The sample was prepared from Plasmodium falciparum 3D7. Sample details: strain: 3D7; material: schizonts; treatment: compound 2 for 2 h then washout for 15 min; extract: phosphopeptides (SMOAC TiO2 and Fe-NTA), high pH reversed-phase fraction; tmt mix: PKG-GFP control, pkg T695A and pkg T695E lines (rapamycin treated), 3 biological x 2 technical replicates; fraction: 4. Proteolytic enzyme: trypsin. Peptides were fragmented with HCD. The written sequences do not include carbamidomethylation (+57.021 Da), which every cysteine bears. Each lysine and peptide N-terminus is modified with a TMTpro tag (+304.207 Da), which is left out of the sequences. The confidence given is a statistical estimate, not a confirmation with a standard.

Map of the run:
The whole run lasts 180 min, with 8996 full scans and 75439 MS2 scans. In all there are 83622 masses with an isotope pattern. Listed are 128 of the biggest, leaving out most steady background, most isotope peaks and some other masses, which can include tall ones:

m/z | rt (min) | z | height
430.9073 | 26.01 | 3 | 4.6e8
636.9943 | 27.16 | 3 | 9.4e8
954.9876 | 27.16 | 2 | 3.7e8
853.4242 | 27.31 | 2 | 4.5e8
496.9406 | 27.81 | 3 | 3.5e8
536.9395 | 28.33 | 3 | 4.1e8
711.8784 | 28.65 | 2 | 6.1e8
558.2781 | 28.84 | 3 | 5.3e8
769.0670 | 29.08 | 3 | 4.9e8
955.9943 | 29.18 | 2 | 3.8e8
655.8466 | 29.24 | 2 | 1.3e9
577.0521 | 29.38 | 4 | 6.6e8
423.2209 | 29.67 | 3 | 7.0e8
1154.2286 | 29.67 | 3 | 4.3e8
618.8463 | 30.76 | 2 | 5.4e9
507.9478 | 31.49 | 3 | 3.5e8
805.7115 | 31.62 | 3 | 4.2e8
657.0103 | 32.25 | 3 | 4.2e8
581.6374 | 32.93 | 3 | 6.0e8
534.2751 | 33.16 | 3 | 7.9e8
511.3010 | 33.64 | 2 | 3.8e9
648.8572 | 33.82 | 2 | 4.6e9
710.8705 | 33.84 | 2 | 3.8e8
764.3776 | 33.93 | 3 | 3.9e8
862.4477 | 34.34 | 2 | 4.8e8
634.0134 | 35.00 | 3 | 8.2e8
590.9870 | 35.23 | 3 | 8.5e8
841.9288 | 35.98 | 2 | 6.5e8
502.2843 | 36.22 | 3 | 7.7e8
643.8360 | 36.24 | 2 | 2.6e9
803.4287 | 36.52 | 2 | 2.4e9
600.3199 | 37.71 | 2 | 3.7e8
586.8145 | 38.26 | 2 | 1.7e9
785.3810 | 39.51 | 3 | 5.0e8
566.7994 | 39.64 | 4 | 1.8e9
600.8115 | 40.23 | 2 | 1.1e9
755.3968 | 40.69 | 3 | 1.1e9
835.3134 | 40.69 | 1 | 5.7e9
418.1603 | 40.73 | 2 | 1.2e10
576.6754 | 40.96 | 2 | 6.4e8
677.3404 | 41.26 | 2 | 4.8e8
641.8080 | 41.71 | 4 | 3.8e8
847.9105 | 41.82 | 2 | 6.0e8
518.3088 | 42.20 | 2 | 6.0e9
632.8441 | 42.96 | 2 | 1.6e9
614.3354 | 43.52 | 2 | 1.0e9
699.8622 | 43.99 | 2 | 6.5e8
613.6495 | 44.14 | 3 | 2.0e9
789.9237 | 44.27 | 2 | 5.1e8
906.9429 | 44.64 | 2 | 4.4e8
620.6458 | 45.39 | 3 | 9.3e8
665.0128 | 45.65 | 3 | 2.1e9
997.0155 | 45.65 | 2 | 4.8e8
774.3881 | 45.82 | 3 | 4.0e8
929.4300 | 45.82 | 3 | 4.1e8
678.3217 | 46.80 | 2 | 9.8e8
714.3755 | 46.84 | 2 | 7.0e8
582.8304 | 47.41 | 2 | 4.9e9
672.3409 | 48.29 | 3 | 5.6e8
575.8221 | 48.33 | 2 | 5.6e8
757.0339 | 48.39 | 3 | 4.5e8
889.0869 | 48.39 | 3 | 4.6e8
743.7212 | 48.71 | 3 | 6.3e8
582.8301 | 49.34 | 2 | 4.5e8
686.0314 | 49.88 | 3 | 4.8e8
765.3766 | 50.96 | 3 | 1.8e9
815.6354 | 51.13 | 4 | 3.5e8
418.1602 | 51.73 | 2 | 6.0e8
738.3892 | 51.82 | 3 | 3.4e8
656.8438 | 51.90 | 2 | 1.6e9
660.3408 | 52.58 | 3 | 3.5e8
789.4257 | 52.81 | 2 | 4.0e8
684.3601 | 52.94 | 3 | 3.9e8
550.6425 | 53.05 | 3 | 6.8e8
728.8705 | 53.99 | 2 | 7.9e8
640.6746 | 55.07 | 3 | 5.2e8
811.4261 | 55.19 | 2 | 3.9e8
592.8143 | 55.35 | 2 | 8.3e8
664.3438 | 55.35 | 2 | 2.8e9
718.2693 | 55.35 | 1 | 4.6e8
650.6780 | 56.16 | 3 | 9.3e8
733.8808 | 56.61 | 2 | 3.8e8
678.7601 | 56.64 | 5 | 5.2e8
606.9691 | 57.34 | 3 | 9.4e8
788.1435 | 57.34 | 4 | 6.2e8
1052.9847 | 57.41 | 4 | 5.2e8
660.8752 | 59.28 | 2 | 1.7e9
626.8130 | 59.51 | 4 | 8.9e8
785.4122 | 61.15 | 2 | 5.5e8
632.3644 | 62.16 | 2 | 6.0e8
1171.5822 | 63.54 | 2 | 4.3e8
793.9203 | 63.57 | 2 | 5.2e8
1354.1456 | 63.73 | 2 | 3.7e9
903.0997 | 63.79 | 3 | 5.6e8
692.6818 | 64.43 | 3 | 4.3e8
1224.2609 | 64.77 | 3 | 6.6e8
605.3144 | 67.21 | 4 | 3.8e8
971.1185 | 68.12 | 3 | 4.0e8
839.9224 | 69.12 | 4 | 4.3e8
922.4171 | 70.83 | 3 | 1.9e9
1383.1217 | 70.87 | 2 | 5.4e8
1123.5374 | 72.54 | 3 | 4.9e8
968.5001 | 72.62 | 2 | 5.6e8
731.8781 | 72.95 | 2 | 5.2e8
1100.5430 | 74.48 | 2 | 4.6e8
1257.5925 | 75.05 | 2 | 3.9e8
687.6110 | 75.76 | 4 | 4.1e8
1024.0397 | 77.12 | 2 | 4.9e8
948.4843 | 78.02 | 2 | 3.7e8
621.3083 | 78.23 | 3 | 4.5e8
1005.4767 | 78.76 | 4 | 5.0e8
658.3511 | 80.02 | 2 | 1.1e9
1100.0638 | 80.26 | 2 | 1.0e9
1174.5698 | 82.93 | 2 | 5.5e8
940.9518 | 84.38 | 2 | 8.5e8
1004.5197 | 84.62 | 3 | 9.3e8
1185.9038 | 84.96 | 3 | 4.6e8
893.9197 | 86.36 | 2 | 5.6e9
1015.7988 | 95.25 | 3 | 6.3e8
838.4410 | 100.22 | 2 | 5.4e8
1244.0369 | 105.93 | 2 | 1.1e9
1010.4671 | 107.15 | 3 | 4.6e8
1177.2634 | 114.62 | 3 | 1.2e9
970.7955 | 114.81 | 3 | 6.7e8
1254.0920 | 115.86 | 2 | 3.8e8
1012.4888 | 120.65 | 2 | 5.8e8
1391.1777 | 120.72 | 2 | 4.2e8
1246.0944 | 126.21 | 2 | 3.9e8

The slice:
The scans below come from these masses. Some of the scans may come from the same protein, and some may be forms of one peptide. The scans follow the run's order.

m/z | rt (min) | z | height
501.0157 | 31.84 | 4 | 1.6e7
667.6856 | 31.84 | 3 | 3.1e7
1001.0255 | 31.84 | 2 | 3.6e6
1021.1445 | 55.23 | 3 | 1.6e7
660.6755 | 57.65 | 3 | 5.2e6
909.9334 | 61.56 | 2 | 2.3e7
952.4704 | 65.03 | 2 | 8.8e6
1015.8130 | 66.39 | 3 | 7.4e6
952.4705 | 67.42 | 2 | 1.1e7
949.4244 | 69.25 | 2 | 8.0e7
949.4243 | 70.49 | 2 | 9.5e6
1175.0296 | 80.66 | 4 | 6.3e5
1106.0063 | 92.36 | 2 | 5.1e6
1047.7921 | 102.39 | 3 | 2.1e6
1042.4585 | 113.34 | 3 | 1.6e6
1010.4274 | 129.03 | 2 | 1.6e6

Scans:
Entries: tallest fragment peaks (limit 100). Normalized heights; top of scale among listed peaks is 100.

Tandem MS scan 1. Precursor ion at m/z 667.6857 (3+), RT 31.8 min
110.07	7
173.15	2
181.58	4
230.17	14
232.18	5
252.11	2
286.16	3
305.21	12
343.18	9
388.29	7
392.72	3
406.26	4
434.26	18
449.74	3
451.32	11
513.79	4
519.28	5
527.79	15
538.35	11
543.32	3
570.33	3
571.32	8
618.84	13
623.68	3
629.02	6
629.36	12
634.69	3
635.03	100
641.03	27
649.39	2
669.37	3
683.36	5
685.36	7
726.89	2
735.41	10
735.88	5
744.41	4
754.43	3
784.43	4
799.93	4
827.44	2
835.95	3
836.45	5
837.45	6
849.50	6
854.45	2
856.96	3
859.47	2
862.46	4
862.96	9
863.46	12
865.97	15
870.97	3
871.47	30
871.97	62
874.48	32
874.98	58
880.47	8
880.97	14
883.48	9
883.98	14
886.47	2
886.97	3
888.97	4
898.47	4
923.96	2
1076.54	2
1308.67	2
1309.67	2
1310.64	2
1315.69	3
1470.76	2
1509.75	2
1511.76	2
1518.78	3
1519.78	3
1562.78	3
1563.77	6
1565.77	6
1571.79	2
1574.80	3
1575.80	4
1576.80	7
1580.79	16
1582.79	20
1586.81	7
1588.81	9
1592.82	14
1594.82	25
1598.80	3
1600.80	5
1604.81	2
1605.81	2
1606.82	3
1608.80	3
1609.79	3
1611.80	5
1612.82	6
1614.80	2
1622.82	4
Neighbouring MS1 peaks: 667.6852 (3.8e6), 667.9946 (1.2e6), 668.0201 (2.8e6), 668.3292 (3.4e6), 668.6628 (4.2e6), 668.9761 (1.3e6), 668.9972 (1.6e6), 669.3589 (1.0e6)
Peak identities:
m/z 451.32: y1
m/z 538.35: y2
m/z 434.26: b1
m/z 571.32: b2
m/z 286.16: b2++
m/z 685.36: b3
m/z 343.18: b3++
m/z 784.43: b4
m/z 392.72: b4++
m/z 898.47: b5
m/z 449.74: b5++
m/z 527.79: b6++
m/z 649.39: y3-H2O
m/z 849.50: y5-H3PO4
m/z 735.41: y10-H3PO4++
m/z 519.28: b6-NH3++
m/z 618.84: b8-H3PO4++
m/z 683.36: b9-H3PO4++
m/z 726.89: b10-H3PO4++
m/z 406.26: a1
m/z 543.32: a2
m/z 635.03: parent-H3PO4+++
m/z 110.07: immonium H
m/z 305.21: whole tag
Putative peptide: EHNVNRIS(+79.97)ESK (confidence 0.99)
Protein: non-specific serine/threonine protein kinase (PF3D7_0805700, C0H4R8)

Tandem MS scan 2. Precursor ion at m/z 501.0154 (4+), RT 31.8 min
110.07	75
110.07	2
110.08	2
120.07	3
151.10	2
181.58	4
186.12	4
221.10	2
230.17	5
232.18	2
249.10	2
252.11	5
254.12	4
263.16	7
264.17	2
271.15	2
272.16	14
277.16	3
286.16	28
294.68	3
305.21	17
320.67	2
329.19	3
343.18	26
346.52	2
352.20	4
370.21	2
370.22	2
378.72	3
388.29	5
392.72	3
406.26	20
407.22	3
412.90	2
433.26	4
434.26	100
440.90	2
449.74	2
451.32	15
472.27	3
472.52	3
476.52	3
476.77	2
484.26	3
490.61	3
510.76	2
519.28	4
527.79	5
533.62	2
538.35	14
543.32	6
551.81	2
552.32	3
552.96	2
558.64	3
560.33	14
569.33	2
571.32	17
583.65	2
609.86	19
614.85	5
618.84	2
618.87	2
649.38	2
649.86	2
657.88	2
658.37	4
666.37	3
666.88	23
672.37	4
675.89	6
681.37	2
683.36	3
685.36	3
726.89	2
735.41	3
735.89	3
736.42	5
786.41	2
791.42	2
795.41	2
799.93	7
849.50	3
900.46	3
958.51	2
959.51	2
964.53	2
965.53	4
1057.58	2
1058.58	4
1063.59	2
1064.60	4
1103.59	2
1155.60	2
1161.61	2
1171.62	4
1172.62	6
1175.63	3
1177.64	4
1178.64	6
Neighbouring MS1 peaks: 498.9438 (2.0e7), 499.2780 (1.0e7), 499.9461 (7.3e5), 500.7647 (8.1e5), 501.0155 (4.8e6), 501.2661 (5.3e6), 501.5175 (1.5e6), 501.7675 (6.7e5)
Same neutral mass as scan 1, in a different charge state and at about the same time. Shared peaks include scan 1's b2++, b3, b3++, b4++, b5++, b6++, y1 and y2.
Peak identities:
m/z 451.32: y1
m/z 538.35: y2
m/z 434.26: b1
m/z 571.32: b2
m/z 286.16: b2++
m/z 685.36: b3
m/z 343.18: b3++
m/z 392.72: b4++
m/z 449.74: b5++
m/z 527.79: b6++
m/z 352.20: b6+++
m/z 649.38: y3-H2O
m/z 736.42: y4-H3PO4
m/z 849.50: y5-H3PO4
m/z 560.33: y7-H3PO4++
m/z 609.86: y8-H3PO4++
m/z 666.88: y9-H3PO4++
m/z 735.41: y10-H3PO4++
m/z 277.16: b2-H2O++
m/z 519.28: b6-NH3++
m/z 618.84: b8-H3PO4++
m/z 683.36: b9-H3PO4++
m/z 726.89: b10-H3PO4++
m/z 406.26: a1
m/z 543.32: a2
m/z 476.52: parent-H3PO4++++
m/z 252.11: HN internal
m/z 271.15: NR internal
m/z 370.22: VNR internal
m/z 484.26: NVNR internal
m/z 110.07: immonium H
m/z 305.21: whole tag
m/z 476.77: parent-H3PO4++++ M+1
Putative peptide: EHNVNRIS(+79.97)ESK (confidence 0.99)
Protein: non-specific serine/threonine protein kinase (PF3D7_0805700, C0H4R8)

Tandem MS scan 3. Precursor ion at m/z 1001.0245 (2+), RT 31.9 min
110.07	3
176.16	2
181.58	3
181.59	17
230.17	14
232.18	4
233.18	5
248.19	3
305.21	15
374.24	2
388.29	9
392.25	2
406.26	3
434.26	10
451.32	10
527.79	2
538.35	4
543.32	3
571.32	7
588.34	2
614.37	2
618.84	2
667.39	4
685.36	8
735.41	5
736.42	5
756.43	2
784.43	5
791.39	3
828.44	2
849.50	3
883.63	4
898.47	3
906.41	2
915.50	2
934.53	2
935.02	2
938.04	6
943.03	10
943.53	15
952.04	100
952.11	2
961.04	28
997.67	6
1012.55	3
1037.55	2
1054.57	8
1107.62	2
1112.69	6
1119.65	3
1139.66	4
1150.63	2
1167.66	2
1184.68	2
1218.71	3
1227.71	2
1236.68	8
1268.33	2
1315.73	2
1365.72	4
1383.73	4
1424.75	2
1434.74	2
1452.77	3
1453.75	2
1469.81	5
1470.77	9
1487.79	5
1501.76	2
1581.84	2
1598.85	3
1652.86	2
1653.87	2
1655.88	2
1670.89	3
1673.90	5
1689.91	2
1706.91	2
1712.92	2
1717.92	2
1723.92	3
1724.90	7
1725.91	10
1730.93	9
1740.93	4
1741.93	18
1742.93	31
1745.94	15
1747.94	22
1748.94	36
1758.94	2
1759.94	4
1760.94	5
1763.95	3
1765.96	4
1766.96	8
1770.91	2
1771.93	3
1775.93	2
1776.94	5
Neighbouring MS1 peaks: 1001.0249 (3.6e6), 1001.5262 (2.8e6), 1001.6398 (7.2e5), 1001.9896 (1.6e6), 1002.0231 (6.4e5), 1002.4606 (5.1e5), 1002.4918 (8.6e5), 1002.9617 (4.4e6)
The same neutral mass as scan 1, at another charge and at about the same time. Recurring here: scan 1's b1, b2, b3, b4, b5, b6++, y1 and y2.
Peak identities:
m/z 451.32: y1
m/z 538.35: y2
m/z 667.39: y3
m/z 434.26: b1
m/z 571.32: b2
m/z 685.36: b3
m/z 784.43: b4
m/z 898.47: b5
m/z 1054.57: b6
m/z 527.79: b6++
m/z 1167.66: b7
m/z 736.42: y4-H3PO4
m/z 849.50: y5-H3PO4
m/z 1119.65: y7-H3PO4
m/z 1218.71: y8-H3PO4
m/z 1469.81: y10-H3PO4
m/z 735.41: y10-H3PO4++
m/z 1037.55: b6-NH3
m/z 1150.63: b7-NH3
m/z 1236.68: b8-H3PO4
m/z 618.84: b8-H3PO4++
m/z 1365.72: b9-H3PO4
m/z 406.26: a1
m/z 543.32: a2
m/z 756.43: a4
m/z 1139.66: a7
m/z 952.04: parent-H3PO4++
m/z 110.07: immonium H
m/z 305.21: whole tag
Putative peptide: EHNVNRIS(+79.97)ESK (confidence 0.99)
Protein: non-specific serine/threonine protein kinase (PF3D7_0805700, C0H4R8)

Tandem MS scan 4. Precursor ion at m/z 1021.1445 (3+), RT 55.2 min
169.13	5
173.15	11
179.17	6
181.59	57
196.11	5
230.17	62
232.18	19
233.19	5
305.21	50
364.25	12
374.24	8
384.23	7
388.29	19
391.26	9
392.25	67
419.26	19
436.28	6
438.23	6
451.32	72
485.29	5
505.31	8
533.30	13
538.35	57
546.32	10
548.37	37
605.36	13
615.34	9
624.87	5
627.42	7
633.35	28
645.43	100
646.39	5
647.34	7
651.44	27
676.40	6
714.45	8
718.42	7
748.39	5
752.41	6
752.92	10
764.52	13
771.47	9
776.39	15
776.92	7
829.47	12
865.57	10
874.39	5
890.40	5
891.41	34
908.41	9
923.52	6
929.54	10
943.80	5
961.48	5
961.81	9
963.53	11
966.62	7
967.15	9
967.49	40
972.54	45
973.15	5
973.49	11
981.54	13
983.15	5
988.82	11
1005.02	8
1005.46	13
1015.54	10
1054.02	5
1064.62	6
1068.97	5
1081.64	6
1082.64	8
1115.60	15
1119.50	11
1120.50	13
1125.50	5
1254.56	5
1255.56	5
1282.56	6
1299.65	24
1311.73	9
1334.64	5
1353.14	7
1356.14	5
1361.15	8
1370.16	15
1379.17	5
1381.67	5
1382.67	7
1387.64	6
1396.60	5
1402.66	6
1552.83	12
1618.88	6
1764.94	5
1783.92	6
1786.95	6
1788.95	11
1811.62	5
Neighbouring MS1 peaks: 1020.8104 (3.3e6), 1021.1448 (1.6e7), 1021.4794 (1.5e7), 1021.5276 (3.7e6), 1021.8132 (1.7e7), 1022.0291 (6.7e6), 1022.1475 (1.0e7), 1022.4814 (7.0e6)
Peak identities:
m/z 451.32: y1
m/z 538.35: y2
m/z 651.44: y3
m/z 764.52: y4
m/z 865.57: y5
m/z 966.62: y6
m/z 1081.64: y7
m/z 676.40: y9++
m/z 419.26: b1
m/z 533.30: b2
m/z 647.34: b3
m/z 776.39: b4
m/z 891.41: b5
m/z 1005.46: b6
m/z 1119.50: b7
m/z 1282.56: b8
m/z 1396.60: b9
m/z 1064.62: y7-NH3
m/z 874.39: b5-NH3
m/z 391.26: a1
m/z 505.31: a2
m/z 748.39: a4
m/z 1254.56: a8
m/z 305.21: whole tag
m/z 1120.50: b7 M+1
m/z 1255.56: a8 M+1
Putative peptide: NNNEDNNYNS(+79.97)M(+15.99)NRDTTIISK (confidence 0.95)
Protein: non-specific serine/threonine protein kinase (PF3D7_0805700, C0H4R8)

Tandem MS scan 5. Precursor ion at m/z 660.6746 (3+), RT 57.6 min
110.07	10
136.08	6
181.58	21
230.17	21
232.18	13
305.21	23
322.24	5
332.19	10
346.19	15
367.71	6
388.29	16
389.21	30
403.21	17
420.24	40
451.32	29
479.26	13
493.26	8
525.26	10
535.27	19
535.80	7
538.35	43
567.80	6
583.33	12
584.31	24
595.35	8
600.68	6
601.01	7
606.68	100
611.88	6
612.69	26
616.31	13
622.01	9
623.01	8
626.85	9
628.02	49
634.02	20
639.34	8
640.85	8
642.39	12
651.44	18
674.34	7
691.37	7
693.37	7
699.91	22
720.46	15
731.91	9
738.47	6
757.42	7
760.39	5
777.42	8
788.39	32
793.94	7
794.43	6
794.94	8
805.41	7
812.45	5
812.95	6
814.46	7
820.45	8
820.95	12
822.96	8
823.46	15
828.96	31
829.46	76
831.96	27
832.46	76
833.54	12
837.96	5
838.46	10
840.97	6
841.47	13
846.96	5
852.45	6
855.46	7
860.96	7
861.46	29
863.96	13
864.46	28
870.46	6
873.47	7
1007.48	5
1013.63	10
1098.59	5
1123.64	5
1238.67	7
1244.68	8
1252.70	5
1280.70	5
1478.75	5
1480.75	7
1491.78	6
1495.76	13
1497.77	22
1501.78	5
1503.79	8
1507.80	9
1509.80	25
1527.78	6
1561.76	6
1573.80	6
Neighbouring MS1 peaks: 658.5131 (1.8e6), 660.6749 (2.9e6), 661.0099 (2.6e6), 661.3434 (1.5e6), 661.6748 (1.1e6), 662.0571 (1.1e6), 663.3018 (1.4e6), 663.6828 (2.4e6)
Peak identities:
m/z 451.32: y1
m/z 538.35: y2
m/z 651.44: y3
m/z 420.24: b1
m/z 535.27: b2
m/z 691.37: b3
m/z 346.19: b3++
m/z 805.41: b4
m/z 403.21: b4++
m/z 525.26: b6++
m/z 720.46: y4-H3PO4
m/z 833.54: y5-H3PO4
m/z 731.91: y10-H3PO4++
m/z 674.34: b3-NH3
m/z 788.39: b4-NH3
m/z 1098.59: b7-CH4SO
m/z 616.31: b8-H3PO4++
m/z 777.42: a4
m/z 628.02: parent-H3PO4+++
m/z 639.34: parent-CH4SO+++
m/z 305.21: whole tag
Putative peptide: DDRNPM(+15.99)LS(+79.97)ISK (confidence 0.99)
Protein: non-specific serine/threonine protein kinase (PF3D7_0805700, C0H4R8)

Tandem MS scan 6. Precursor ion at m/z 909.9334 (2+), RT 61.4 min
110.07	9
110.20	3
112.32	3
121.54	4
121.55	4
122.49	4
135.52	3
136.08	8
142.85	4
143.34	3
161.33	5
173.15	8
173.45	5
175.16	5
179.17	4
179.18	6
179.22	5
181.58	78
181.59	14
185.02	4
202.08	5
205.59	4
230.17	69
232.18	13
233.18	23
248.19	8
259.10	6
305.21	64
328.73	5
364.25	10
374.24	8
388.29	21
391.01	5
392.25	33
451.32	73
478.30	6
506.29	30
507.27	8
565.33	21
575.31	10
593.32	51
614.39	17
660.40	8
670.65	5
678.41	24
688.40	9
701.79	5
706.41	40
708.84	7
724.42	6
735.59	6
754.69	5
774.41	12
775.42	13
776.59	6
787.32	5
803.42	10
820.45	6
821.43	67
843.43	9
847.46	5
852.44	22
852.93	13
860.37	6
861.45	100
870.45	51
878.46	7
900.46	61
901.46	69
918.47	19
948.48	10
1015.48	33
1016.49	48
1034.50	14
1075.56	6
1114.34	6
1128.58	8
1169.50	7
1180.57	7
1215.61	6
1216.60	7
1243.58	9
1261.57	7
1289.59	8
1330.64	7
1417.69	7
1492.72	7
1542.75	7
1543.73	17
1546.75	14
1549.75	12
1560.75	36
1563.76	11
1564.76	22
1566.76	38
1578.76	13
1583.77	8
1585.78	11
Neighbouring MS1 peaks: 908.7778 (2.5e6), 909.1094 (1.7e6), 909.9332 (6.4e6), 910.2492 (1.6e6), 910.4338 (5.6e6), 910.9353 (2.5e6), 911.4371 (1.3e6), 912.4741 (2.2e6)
Peak identities:
m/z 451.32: y1
m/z 614.39: y2
m/z 774.41: y3
m/z 392.25: b1
m/z 506.29: b2
m/z 593.32: b3
m/z 706.41: b4
m/z 821.43: b5
m/z 878.46: b6
m/z 843.43: y4-H3PO4
m/z 900.46: y5-H3PO4
m/z 1015.48: y6-H3PO4
m/z 1128.58: y7-H3PO4
m/z 575.31: b3-H2O
m/z 688.40: b4-H2O
m/z 803.42: b5-H2O
m/z 364.25: a1
m/z 478.30: a2
m/z 565.33: a3
m/z 678.41: a4
m/z 136.08: immonium Y
m/z 305.21: whole tag
m/z 901.46: y5-H3PO4 M+1
Putative peptide: SNSLN(+0.98)GS(+79.97)CYK (confidence 0.90)
Protein: Inner membrane complex protein (PF3D7_1345600, A0A5K1K8Y1)

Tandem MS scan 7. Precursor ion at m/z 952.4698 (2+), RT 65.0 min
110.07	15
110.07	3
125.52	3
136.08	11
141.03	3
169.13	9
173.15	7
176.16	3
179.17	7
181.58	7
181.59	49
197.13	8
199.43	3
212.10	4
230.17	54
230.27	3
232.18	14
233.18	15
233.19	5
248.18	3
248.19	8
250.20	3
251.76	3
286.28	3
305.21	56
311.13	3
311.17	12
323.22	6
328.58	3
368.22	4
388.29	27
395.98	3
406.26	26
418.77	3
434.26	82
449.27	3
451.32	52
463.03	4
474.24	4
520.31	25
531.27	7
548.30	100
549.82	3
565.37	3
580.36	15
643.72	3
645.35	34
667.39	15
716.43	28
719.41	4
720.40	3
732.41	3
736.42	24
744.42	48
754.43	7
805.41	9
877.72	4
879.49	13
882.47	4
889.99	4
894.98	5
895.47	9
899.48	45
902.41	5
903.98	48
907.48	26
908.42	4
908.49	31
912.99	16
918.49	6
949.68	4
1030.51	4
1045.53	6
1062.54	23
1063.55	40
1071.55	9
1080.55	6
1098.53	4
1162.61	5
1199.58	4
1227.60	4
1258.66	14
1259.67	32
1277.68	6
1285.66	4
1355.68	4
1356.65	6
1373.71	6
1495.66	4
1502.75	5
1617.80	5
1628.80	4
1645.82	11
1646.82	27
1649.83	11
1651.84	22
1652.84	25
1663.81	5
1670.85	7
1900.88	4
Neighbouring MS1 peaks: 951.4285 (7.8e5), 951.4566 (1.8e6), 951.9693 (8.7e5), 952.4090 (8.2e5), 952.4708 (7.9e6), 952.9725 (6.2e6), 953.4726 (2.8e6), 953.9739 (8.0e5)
Peak identities:
m/z 451.32: y1
m/z 580.36: y2
m/z 667.39: y3
m/z 1356.65: y8
m/z 434.26: b1
m/z 548.30: b2
m/z 645.35: b3
m/z 744.42: b4
m/z 907.48: b5
m/z 736.42: y4-H3PO4
m/z 899.48: y5-H3PO4
m/z 1062.54: y6-H3PO4
m/z 1258.66: y8-H3PO4
m/z 531.27: b2-NH3
m/z 406.26: a1
m/z 520.31: a2
m/z 716.43: a4
m/z 879.49: a5
m/z 311.17: NPV internal
m/z 474.24: NPVY internal
m/z 136.08: immonium Y
m/z 305.21: whole tag
m/z 908.49: b5 M+1
Putative peptide: ENPVYYS(+79.97)SEK (confidence 0.99)
Protein: non-specific serine/threonine protein kinase (PF3D7_0805700, C0H4R8)

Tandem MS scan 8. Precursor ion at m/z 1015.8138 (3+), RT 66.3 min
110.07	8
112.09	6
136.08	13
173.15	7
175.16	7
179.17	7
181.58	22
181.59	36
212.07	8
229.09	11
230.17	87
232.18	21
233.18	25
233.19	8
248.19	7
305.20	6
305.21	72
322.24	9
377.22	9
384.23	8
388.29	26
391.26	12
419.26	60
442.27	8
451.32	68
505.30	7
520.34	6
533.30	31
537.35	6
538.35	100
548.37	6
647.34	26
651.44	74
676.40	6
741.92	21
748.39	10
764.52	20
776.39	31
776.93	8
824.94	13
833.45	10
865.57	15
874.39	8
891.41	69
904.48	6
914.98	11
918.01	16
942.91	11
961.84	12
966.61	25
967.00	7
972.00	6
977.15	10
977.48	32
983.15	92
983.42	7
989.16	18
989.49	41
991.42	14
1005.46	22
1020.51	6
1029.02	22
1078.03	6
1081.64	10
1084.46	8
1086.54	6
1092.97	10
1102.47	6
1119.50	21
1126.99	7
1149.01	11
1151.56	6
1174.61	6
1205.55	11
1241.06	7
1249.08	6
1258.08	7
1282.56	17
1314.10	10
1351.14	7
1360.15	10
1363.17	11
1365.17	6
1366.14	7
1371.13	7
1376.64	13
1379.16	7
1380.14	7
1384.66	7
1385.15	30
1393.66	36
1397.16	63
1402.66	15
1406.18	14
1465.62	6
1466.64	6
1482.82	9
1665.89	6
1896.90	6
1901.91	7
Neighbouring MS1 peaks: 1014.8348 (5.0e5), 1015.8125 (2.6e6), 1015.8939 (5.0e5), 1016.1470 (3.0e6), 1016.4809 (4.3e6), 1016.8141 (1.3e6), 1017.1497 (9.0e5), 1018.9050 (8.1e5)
Compared with scan 4, the neutral mass is about 15.99 Da lighter. Recurring here: scan 4's y1, y2, y3, y4, y5, y6, y7 and y9++.
Peak identities:
m/z 451.32: y1
m/z 538.35: y2
m/z 651.44: y3
m/z 764.52: y4
m/z 865.57: y5
m/z 966.61: y6
m/z 1081.64: y7
m/z 676.40: y9++
m/z 1482.82: y10
m/z 741.92: y10++
m/z 419.26: b1
m/z 533.30: b2
m/z 647.34: b3
m/z 776.39: b4
m/z 891.41: b5
m/z 1005.46: b6
m/z 1119.50: b7
m/z 1282.56: b8
m/z 520.34: y2-H2O
m/z 1665.89: y12-H3PO4
m/z 833.45: y12-H3PO4++
m/z 914.98: y13-H3PO4++
m/z 972.00: y14-H3PO4++
m/z 1029.02: y15-H3PO4++
m/z 1086.54: y16-H3PO4++
m/z 874.39: b5-NH3
m/z 1102.47: b7-NH3
m/z 1465.62: b10-H3PO4
m/z 991.42: b14-H3PO4++
m/z 1149.01: b17-H3PO4++
m/z 1205.55: b18-H3PO4++
m/z 1249.08: b19-H3PO4++
m/z 391.26: a1
m/z 505.30: a2
m/z 748.39: a4
m/z 983.15: parent-H3PO4+++
m/z 229.09: NN internal
m/z 112.09: immonium R-NH3
m/z 136.08: immonium Y
m/z 305.21: whole tag
Putative peptide: NNNEDNNYNS(+79.97)MNRDTTIISK (confidence 0.99)
Protein: non-specific serine/threonine protein kinase (PF3D7_0805700, C0H4R8)

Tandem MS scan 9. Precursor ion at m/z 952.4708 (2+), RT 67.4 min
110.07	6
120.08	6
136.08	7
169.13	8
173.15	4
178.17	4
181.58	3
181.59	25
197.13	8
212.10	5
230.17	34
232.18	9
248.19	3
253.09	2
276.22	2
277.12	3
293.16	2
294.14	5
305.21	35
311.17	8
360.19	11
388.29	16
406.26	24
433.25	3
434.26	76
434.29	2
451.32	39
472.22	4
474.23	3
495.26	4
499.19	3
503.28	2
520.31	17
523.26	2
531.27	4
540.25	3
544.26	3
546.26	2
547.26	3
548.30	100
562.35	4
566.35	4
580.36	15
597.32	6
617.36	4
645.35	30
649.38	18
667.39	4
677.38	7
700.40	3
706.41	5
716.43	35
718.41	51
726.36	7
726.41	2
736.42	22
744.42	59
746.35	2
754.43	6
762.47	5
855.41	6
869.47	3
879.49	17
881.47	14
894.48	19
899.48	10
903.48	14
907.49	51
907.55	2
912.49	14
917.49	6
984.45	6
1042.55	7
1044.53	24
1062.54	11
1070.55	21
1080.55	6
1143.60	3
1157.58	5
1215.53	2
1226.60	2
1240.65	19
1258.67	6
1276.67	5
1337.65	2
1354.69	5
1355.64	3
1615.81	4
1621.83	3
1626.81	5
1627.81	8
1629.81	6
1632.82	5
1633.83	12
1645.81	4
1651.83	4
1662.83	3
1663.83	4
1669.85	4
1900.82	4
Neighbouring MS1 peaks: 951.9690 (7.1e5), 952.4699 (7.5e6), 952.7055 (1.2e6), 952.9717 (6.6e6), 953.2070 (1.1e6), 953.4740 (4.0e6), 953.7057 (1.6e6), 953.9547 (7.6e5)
The same precursor as scan 7, but 2 min later. A modification may sit on another residue here, which would move the fragments between the two sites. Shared peaks include scan 7's b1, b2, b3, b4, b5, y1 and y2.
Peak identities:
m/z 451.32: y1
m/z 580.36: y2
m/z 434.26: b1
m/z 548.30: b2
m/z 645.35: b3
m/z 744.42: b4
m/z 907.49: b5
m/z 1070.55: b6
m/z 1157.58: b7
m/z 434.29: y1-NH3
m/z 562.35: y2-H2O
m/z 649.38: y3-H3PO4
m/z 736.42: y4-H3PO4
m/z 899.48: y5-H3PO4
m/z 1062.54: y6-H3PO4
m/z 1258.67: y8-H3PO4
m/z 531.27: b2-NH3
m/z 726.41: b4-H2O
m/z 1226.60: b8-H3PO4
m/z 1355.64: b9-H3PO4
m/z 406.26: a1
m/z 520.31: a2
m/z 617.36: a3
m/z 716.43: a4
m/z 879.49: a5
m/z 1042.55: a6
m/z 903.48: parent-H3PO4++
m/z 169.13: PV-CO internal
m/z 197.13: PV internal
m/z 212.10: NP internal
m/z 311.17: NPV internal
m/z 360.19: PVY internal
m/z 474.23: NPVY internal
m/z 523.26: PVYY internal
m/z 136.08: immonium Y
m/z 305.21: whole tag
Putative peptide: ENPVYYSS(+79.97)EK (confidence 0.90); ENPVYYS(+79.97)SEK (confidence 0.10)
Protein: non-specific serine/threonine protein kinase (PF3D7_0805700, C0H4R8)

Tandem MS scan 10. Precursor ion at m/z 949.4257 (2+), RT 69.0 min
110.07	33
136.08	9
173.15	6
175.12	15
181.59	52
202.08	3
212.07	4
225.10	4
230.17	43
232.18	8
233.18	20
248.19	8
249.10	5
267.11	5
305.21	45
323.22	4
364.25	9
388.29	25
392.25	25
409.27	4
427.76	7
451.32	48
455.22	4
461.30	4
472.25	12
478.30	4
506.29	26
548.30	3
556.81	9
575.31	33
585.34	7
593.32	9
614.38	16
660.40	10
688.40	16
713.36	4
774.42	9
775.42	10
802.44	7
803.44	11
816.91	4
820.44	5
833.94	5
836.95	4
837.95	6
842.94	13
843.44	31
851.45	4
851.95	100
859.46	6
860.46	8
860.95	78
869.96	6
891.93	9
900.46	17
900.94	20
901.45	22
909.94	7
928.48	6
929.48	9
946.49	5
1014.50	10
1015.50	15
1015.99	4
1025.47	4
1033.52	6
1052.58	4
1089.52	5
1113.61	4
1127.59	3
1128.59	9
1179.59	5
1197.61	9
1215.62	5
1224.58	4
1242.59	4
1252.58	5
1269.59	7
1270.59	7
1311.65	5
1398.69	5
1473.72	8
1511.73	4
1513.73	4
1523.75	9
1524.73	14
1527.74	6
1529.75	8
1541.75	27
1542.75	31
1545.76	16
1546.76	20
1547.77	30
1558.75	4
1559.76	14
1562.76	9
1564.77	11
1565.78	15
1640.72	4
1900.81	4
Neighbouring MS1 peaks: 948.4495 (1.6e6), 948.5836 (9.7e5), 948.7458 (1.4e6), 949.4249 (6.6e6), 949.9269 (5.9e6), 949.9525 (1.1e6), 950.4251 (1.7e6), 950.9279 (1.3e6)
Against scan 6, this peptide measures about 78.98 Da heavier. Shared peaks include scan 6's b1, b2, y1, y2 and y3.
Peak identities:
m/z 451.32: y1
m/z 614.38: y2
m/z 774.42: y3
m/z 392.25: b1
m/z 506.29: b2
m/z 843.44: y4-H3PO4
m/z 900.46: y5-H3PO4
m/z 1014.50: y6-H3PO4
m/z 1127.59: y7-H3PO4
m/z 575.31: b3-H3PO4
m/z 688.40: b4-H3PO4
m/z 802.44: b5-H3PO4
m/z 859.46: b6-H3PO4
m/z 364.25: a1
m/z 478.30: a2
m/z 136.08: immonium Y
m/z 305.21: whole tag
Putative peptide: SNS(+79.97)LNGS(+79.97)CYK (confidence 0.99)
Protein: Inner membrane complex protein (PF3D7_1345600, A0A5K1K8Y1)

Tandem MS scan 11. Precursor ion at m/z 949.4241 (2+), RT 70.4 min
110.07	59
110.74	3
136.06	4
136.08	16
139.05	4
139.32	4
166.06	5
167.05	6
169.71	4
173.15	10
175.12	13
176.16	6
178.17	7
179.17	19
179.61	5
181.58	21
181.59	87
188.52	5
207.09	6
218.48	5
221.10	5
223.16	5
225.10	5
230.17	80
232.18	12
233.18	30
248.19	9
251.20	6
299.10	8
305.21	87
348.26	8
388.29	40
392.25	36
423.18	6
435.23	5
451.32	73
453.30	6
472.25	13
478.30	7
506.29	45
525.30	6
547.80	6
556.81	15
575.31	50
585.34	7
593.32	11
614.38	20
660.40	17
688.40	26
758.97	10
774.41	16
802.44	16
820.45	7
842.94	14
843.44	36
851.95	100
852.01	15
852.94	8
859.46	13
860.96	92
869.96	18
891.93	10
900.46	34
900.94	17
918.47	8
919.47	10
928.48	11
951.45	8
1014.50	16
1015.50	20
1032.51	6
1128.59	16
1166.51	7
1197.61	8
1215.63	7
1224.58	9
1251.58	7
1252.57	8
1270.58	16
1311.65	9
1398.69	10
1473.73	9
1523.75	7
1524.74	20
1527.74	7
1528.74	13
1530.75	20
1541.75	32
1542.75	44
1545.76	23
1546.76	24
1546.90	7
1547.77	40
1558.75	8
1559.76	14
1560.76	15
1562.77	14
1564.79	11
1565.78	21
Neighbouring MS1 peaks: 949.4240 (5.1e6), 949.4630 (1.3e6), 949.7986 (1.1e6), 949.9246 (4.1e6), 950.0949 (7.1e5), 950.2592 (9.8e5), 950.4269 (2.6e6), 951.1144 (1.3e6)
The same precursor as scan 10. Recurring here: that scan's b1, b2, y1, y2 and y3.
Peak identities:
m/z 451.32: y1
m/z 614.38: y2
m/z 774.41: y3
m/z 392.25: b1
m/z 506.29: b2
m/z 843.44: y4-H3PO4
m/z 900.46: y5-H3PO4
m/z 1014.50: y6-H3PO4
m/z 575.31: b3-H3PO4
m/z 688.40: b4-H3PO4
m/z 802.44: b5-H3PO4
m/z 859.46: b6-H3PO4
m/z 478.30: a2
m/z 136.08: immonium Y
m/z 305.21: whole tag
m/z 1015.50: y6-H3PO4 M+1
Putative peptide: SNS(+79.97)LNGS(+79.97)CYK (confidence 0.98)
Protein: Inner membrane complex protein (PF3D7_1345600, A0A5K1K8Y1)

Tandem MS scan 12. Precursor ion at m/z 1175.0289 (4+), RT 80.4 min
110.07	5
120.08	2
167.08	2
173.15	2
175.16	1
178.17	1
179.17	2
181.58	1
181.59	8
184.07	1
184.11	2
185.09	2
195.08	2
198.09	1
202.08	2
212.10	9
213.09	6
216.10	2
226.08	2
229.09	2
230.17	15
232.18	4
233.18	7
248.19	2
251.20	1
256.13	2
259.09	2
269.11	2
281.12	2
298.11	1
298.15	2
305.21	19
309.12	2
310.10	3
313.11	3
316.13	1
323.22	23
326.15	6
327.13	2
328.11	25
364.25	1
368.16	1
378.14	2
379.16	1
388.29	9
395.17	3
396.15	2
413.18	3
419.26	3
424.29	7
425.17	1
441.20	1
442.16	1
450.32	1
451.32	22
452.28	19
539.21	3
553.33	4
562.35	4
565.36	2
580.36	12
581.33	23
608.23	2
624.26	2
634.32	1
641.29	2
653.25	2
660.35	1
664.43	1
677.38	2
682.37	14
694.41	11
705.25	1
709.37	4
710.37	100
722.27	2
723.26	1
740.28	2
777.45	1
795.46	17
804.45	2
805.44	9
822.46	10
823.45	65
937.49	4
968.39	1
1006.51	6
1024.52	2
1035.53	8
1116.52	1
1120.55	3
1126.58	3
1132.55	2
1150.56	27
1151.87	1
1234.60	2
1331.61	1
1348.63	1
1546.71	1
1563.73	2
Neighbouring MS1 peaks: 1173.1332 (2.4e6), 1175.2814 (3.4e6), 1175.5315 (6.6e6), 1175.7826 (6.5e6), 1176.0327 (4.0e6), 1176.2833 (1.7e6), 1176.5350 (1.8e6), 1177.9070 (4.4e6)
Peak identities: nothing assigned
Putative peptide: unassigned

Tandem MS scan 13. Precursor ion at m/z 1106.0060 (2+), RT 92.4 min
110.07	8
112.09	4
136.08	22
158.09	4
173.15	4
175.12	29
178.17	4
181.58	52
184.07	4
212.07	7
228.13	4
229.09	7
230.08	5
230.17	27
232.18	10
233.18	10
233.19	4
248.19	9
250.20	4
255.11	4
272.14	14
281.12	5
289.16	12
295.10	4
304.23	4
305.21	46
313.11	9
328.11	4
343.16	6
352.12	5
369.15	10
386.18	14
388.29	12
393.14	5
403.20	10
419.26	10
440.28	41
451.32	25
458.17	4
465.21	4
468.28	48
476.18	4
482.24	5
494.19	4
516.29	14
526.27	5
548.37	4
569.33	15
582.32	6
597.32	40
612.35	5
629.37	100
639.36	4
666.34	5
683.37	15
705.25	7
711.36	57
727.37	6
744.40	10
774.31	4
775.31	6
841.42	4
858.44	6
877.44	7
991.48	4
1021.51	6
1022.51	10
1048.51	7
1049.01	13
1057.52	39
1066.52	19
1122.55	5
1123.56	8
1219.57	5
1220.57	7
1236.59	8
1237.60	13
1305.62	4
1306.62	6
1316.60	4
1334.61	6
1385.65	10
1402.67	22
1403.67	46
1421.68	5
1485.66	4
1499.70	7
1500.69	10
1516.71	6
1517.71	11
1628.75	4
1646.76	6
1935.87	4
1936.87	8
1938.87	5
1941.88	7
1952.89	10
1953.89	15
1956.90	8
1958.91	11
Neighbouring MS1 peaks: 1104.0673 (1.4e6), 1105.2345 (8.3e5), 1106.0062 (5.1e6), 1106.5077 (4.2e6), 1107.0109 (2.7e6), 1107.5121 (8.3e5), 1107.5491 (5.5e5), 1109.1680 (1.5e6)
Peak identities:
m/z 175.12: y1
m/z 289.16: y2
m/z 403.20: y3
m/z 516.29: y4
m/z 629.37: y5
m/z 744.40: y6
m/z 858.44: y7
m/z 1021.51: y8
m/z 1122.55: y9
m/z 1236.59: y10
m/z 468.28: b1
m/z 597.32: b2
m/z 711.36: b3
m/z 158.09: y1-NH3
m/z 272.14: y2-NH3
m/z 386.18: y3-NH3
m/z 612.35: y5-NH3
m/z 727.37: y6-NH3
m/z 841.42: y7-NH3
m/z 1219.57: y10-NH3
m/z 1305.62: y11-H3PO4
m/z 1402.67: y12-H3PO4
m/z 1516.71: y13-H3PO4
m/z 877.44: b5-H3PO4
m/z 991.48: b6-H3PO4
m/z 440.28: a1
m/z 569.33: a2
m/z 683.37: a3
m/z 228.13: LN internal
m/z 229.09: NN internal
m/z 230.08: ND internal
m/z 343.16: NDL internal
m/z 393.14: YND internal
m/z 494.19: TYND internal
m/z 112.09: immonium R-NH3
m/z 136.08: immonium Y
m/z 305.21: whole tag
m/z 1220.57: y10-NH3 M+1
Putative peptide: YENPS(+79.97)NTYNDLLNNR (confidence 0.99)
Protein: non-specific serine/threonine protein kinase (PF3D7_0805700, C0H4R8)

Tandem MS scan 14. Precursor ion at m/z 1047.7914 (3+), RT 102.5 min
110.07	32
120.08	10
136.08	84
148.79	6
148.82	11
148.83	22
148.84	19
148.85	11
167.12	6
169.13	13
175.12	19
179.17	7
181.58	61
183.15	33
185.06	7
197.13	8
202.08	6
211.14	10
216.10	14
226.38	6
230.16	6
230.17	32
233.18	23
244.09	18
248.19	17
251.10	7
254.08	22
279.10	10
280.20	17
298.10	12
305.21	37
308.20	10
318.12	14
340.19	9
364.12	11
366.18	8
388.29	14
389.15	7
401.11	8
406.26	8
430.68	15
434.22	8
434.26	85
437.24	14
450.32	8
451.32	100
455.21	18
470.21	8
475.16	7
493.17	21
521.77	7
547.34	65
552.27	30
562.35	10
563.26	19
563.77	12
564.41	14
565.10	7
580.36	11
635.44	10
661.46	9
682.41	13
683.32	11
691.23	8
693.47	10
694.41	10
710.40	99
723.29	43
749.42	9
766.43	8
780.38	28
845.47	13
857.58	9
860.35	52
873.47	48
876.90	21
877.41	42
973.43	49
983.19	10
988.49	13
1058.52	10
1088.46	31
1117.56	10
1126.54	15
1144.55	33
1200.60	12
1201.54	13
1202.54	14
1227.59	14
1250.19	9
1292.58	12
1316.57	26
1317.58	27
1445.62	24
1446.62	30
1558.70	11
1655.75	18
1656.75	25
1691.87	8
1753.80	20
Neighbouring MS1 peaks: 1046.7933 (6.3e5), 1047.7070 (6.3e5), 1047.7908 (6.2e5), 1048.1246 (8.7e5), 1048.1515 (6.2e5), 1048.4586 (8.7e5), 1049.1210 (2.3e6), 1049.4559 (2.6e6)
Peak identities:
m/z 175.12: y1
m/z 434.22: y3
m/z 563.26: y4
m/z 723.29: y5
m/z 860.35: y6
m/z 430.68: y6++
m/z 973.43: y7
m/z 1088.46: y8
m/z 1201.54: y9
m/z 1316.57: y10
m/z 1445.62: y11
m/z 1558.70: y12
m/z 1655.75: y13
m/z 876.90: y14++
m/z 434.26: b1
m/z 547.34: b2
m/z 710.40: b3
m/z 873.47: b4
m/z 988.49: b5
m/z 318.12: y2-NH3
m/z 1144.55: b7-H3PO4
m/z 406.26: a1
m/z 682.41: a3
m/z 845.47: a4
m/z 183.15: PI-CO internal
m/z 211.14: PI internal
m/z 251.10: YD-CO internal
m/z 279.10: YD internal
m/z 298.10: HC internal
m/z 308.20: PPI internal
m/z 340.19: PIE internal
m/z 366.18: DIH internal
m/z 437.24: PPIE internal
m/z 455.21: PIED internal
m/z 552.27: PPIED internal
m/z 683.32: PIEDID internal
m/z 110.07: immonium H
m/z 136.08: immonium Y
m/z 305.21: whole tag
m/z 877.41: y14++ M+1
m/z 1202.54: y9 M+1
m/z 1317.58: y10 M+1
m/z 1446.62: y11 M+1
m/z 1656.75: y13 M+1
Putative peptide: EIYYDS(+79.97)SM(+15.99)PPIEDIDIHCEVCR (confidence 0.55); EIYYDSS(+79.97)M(+15.99)PPIEDIDIHCEVCR (confidence 0.45)
Protein: Inner membrane complex protein (PF3D7_1345600, A0A5K1K8Y1)

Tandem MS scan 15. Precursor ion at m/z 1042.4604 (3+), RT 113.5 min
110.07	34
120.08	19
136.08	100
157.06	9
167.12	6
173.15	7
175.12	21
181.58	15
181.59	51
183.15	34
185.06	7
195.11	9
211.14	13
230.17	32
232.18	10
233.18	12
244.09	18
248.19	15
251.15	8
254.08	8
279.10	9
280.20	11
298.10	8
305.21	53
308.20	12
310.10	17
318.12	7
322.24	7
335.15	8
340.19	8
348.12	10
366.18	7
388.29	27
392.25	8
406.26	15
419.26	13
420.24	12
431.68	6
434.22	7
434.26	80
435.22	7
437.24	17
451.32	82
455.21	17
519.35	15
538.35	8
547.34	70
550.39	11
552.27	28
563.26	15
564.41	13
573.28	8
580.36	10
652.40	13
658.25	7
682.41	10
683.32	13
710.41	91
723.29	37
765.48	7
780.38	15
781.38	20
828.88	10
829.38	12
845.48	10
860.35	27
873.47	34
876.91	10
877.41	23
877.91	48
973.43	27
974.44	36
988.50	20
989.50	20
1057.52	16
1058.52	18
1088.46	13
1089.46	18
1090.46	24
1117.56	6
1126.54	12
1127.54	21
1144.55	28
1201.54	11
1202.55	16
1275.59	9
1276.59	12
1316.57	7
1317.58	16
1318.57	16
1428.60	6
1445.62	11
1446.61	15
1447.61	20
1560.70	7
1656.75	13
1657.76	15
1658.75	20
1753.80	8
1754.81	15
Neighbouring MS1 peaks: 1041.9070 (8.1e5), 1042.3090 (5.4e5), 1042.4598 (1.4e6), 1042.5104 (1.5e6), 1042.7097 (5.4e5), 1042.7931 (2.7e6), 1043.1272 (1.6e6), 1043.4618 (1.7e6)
Peak identities:
m/z 175.12: y1
m/z 335.15: y2
m/z 434.22: y3
m/z 563.26: y4
m/z 723.29: y5
m/z 860.35: y6
m/z 973.43: y7
m/z 1088.46: y8
m/z 1201.54: y9
m/z 1316.57: y10
m/z 1445.62: y11
m/z 876.91: y14++
m/z 434.26: b1
m/z 547.34: b2
m/z 710.41: b3
m/z 873.47: b4
m/z 988.50: b5
m/z 318.12: y2-NH3
m/z 1428.60: y11-NH3
m/z 1057.52: b6-H3PO4
m/z 1144.55: b7-H3PO4
m/z 1275.59: b8-H3PO4
m/z 406.26: a1
m/z 519.35: a2
m/z 682.41: a3
m/z 845.48: a4
m/z 308.20: PPI internal
m/z 340.19: PIE internal
m/z 366.18: DIH internal
m/z 437.24: PPIE internal
m/z 455.21: PIED internal
m/z 552.27: PPIED internal
m/z 683.32: PIEDID internal
m/z 110.07: immonium H
m/z 136.08: immonium Y
m/z 305.21: whole tag
m/z 989.50: b5 M+1
m/z 1058.52: b6-H3PO4 M+1
m/z 1089.46: y8 M+1
m/z 1202.55: y9 M+1
m/z 1276.59: b8-H3PO4 M+1
m/z 1446.61: y11 M+1
m/z 1447.61: y11 M+2
Putative peptide: EIYYDS(+79.97)SMPPIEDIDIHCEVCR (confidence 0.65); EIYYDSS(+79.97)MPPIEDIDIHCEVCR (confidence 0.35)
Protein: Inner membrane complex protein (PF3D7_1345600, A0A5K1K8Y1)

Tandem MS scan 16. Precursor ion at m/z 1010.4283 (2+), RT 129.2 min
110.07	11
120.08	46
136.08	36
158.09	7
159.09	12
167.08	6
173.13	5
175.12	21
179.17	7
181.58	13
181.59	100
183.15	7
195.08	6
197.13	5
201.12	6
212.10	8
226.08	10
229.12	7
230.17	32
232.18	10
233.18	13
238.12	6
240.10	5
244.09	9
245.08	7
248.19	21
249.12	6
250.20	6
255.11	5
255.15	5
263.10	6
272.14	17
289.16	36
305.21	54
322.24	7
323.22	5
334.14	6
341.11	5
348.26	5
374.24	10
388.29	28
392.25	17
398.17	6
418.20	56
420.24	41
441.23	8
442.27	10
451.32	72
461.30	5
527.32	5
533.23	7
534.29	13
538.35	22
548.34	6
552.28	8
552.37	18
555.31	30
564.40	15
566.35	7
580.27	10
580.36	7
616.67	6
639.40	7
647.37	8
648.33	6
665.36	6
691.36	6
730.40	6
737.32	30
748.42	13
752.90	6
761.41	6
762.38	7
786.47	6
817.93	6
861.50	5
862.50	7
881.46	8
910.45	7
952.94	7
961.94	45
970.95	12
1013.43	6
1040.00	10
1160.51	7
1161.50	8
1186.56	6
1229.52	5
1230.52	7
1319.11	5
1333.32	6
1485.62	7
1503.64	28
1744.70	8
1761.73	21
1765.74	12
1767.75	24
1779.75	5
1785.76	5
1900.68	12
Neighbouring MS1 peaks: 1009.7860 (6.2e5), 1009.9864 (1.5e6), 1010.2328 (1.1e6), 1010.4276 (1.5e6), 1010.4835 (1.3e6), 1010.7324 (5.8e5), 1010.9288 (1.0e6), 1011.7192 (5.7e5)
Peak identities:
m/z 175.12: y1
m/z 289.16: y2
m/z 418.20: y3
m/z 533.23: y4
m/z 737.32: y6
m/z 1013.43: y8
m/z 1160.51: y9
m/z 420.24: b1
m/z 580.27: b2
m/z 158.09: y1-NH3
m/z 272.14: y2-NH3
m/z 1229.52: y10-H3PO4
m/z 762.38: b4-H3PO4
m/z 392.25: a1
m/z 552.28: a2
m/z 665.36: a3
m/z 334.14: FEG internal
m/z 120.08: immonium F
m/z 305.21: whole tag
m/z 1161.50: y9 M+1
m/z 1230.52: y10-H3PO4 M+1
Putative peptide: DCIS(+79.97)FFEGFDENR (confidence 0.99)
Protein: Inner membrane complex protein (PF3D7_1345600, A0A5K1K8Y1)

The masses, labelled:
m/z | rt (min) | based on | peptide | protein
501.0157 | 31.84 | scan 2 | EHNVNRIS(+79.97)ESK | non-specific serine/threonine protein kinase (C0H4R8)
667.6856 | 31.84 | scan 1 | EHNVNRIS(+79.97)ESK | non-specific serine/threonine protein kinase (C0H4R8)
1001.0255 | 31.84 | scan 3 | EHNVNRIS(+79.97)ESK | non-specific serine/threonine protein kinase (C0H4R8)
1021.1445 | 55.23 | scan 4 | NNNEDNNYNS(+79.97)M(+15.99)NRDTTIISK | non-specific serine/threonine protein kinase (C0H4R8)
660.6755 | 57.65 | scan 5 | DDRNPM(+15.99)LS(+79.97)ISK | non-specific serine/threonine protein kinase (C0H4R8)
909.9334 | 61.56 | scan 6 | SNSLN(+0.98)GS(+79.97)CYK | Inner membrane complex protein (A0A5K1K8Y1)
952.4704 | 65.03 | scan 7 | ENPVYYS(+79.97)SEK | non-specific serine/threonine protein kinase (C0H4R8)
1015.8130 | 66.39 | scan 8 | NNNEDNNYNS(+79.97)MNRDTTIISK | non-specific serine/threonine protein kinase (C0H4R8)
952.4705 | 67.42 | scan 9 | ENPVYYSS(+79.97)EK (site uncertain) | non-specific serine/threonine protein kinase (C0H4R8)
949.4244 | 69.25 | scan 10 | SNS(+79.97)LNGS(+79.97)CYK | Inner membrane complex protein (A0A5K1K8Y1)
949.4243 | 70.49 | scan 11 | SNS(+79.97)LNGS(+79.97)CYK | Inner membrane complex protein (A0A5K1K8Y1)
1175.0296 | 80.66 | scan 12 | unknown | -
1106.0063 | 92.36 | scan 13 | YENPS(+79.97)NTYNDLLNNR | non-specific serine/threonine protein kinase (C0H4R8)
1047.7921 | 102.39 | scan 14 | EIYYDS(+79.97)SM(+15.99)PPIEDIDIHCEVCR (site uncertain) | Inner membrane complex protein (A0A5K1K8Y1)
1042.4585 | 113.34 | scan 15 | EIYYDS(+79.97)SMPPIEDIDIHCEVCR (site uncertain) | Inner membrane complex protein (A0A5K1K8Y1)
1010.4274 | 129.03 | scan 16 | DCIS(+79.97)FFEGFDENR | Inner membrane complex protein (A0A5K1K8Y1)

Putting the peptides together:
- Scans 1, 2, 3, 4, 5, 7, 8, 9 and 13: 5 peptides of non-specific serine/threonine protein kinase (PF3D7_0805700, C0H4R8). These scans cover residues 827-841, 851-860, 892-911, 938-948 and 965-975 of its 1457 residues.
- Scans 6, 10, 11, 14, 15 and 16: 3 peptides of Inner membrane complex protein (PF3D7_1345600, A0A5K1K8Y1). These scans cover residues 96-105, 256-277 and 291-303 of its 370 residues.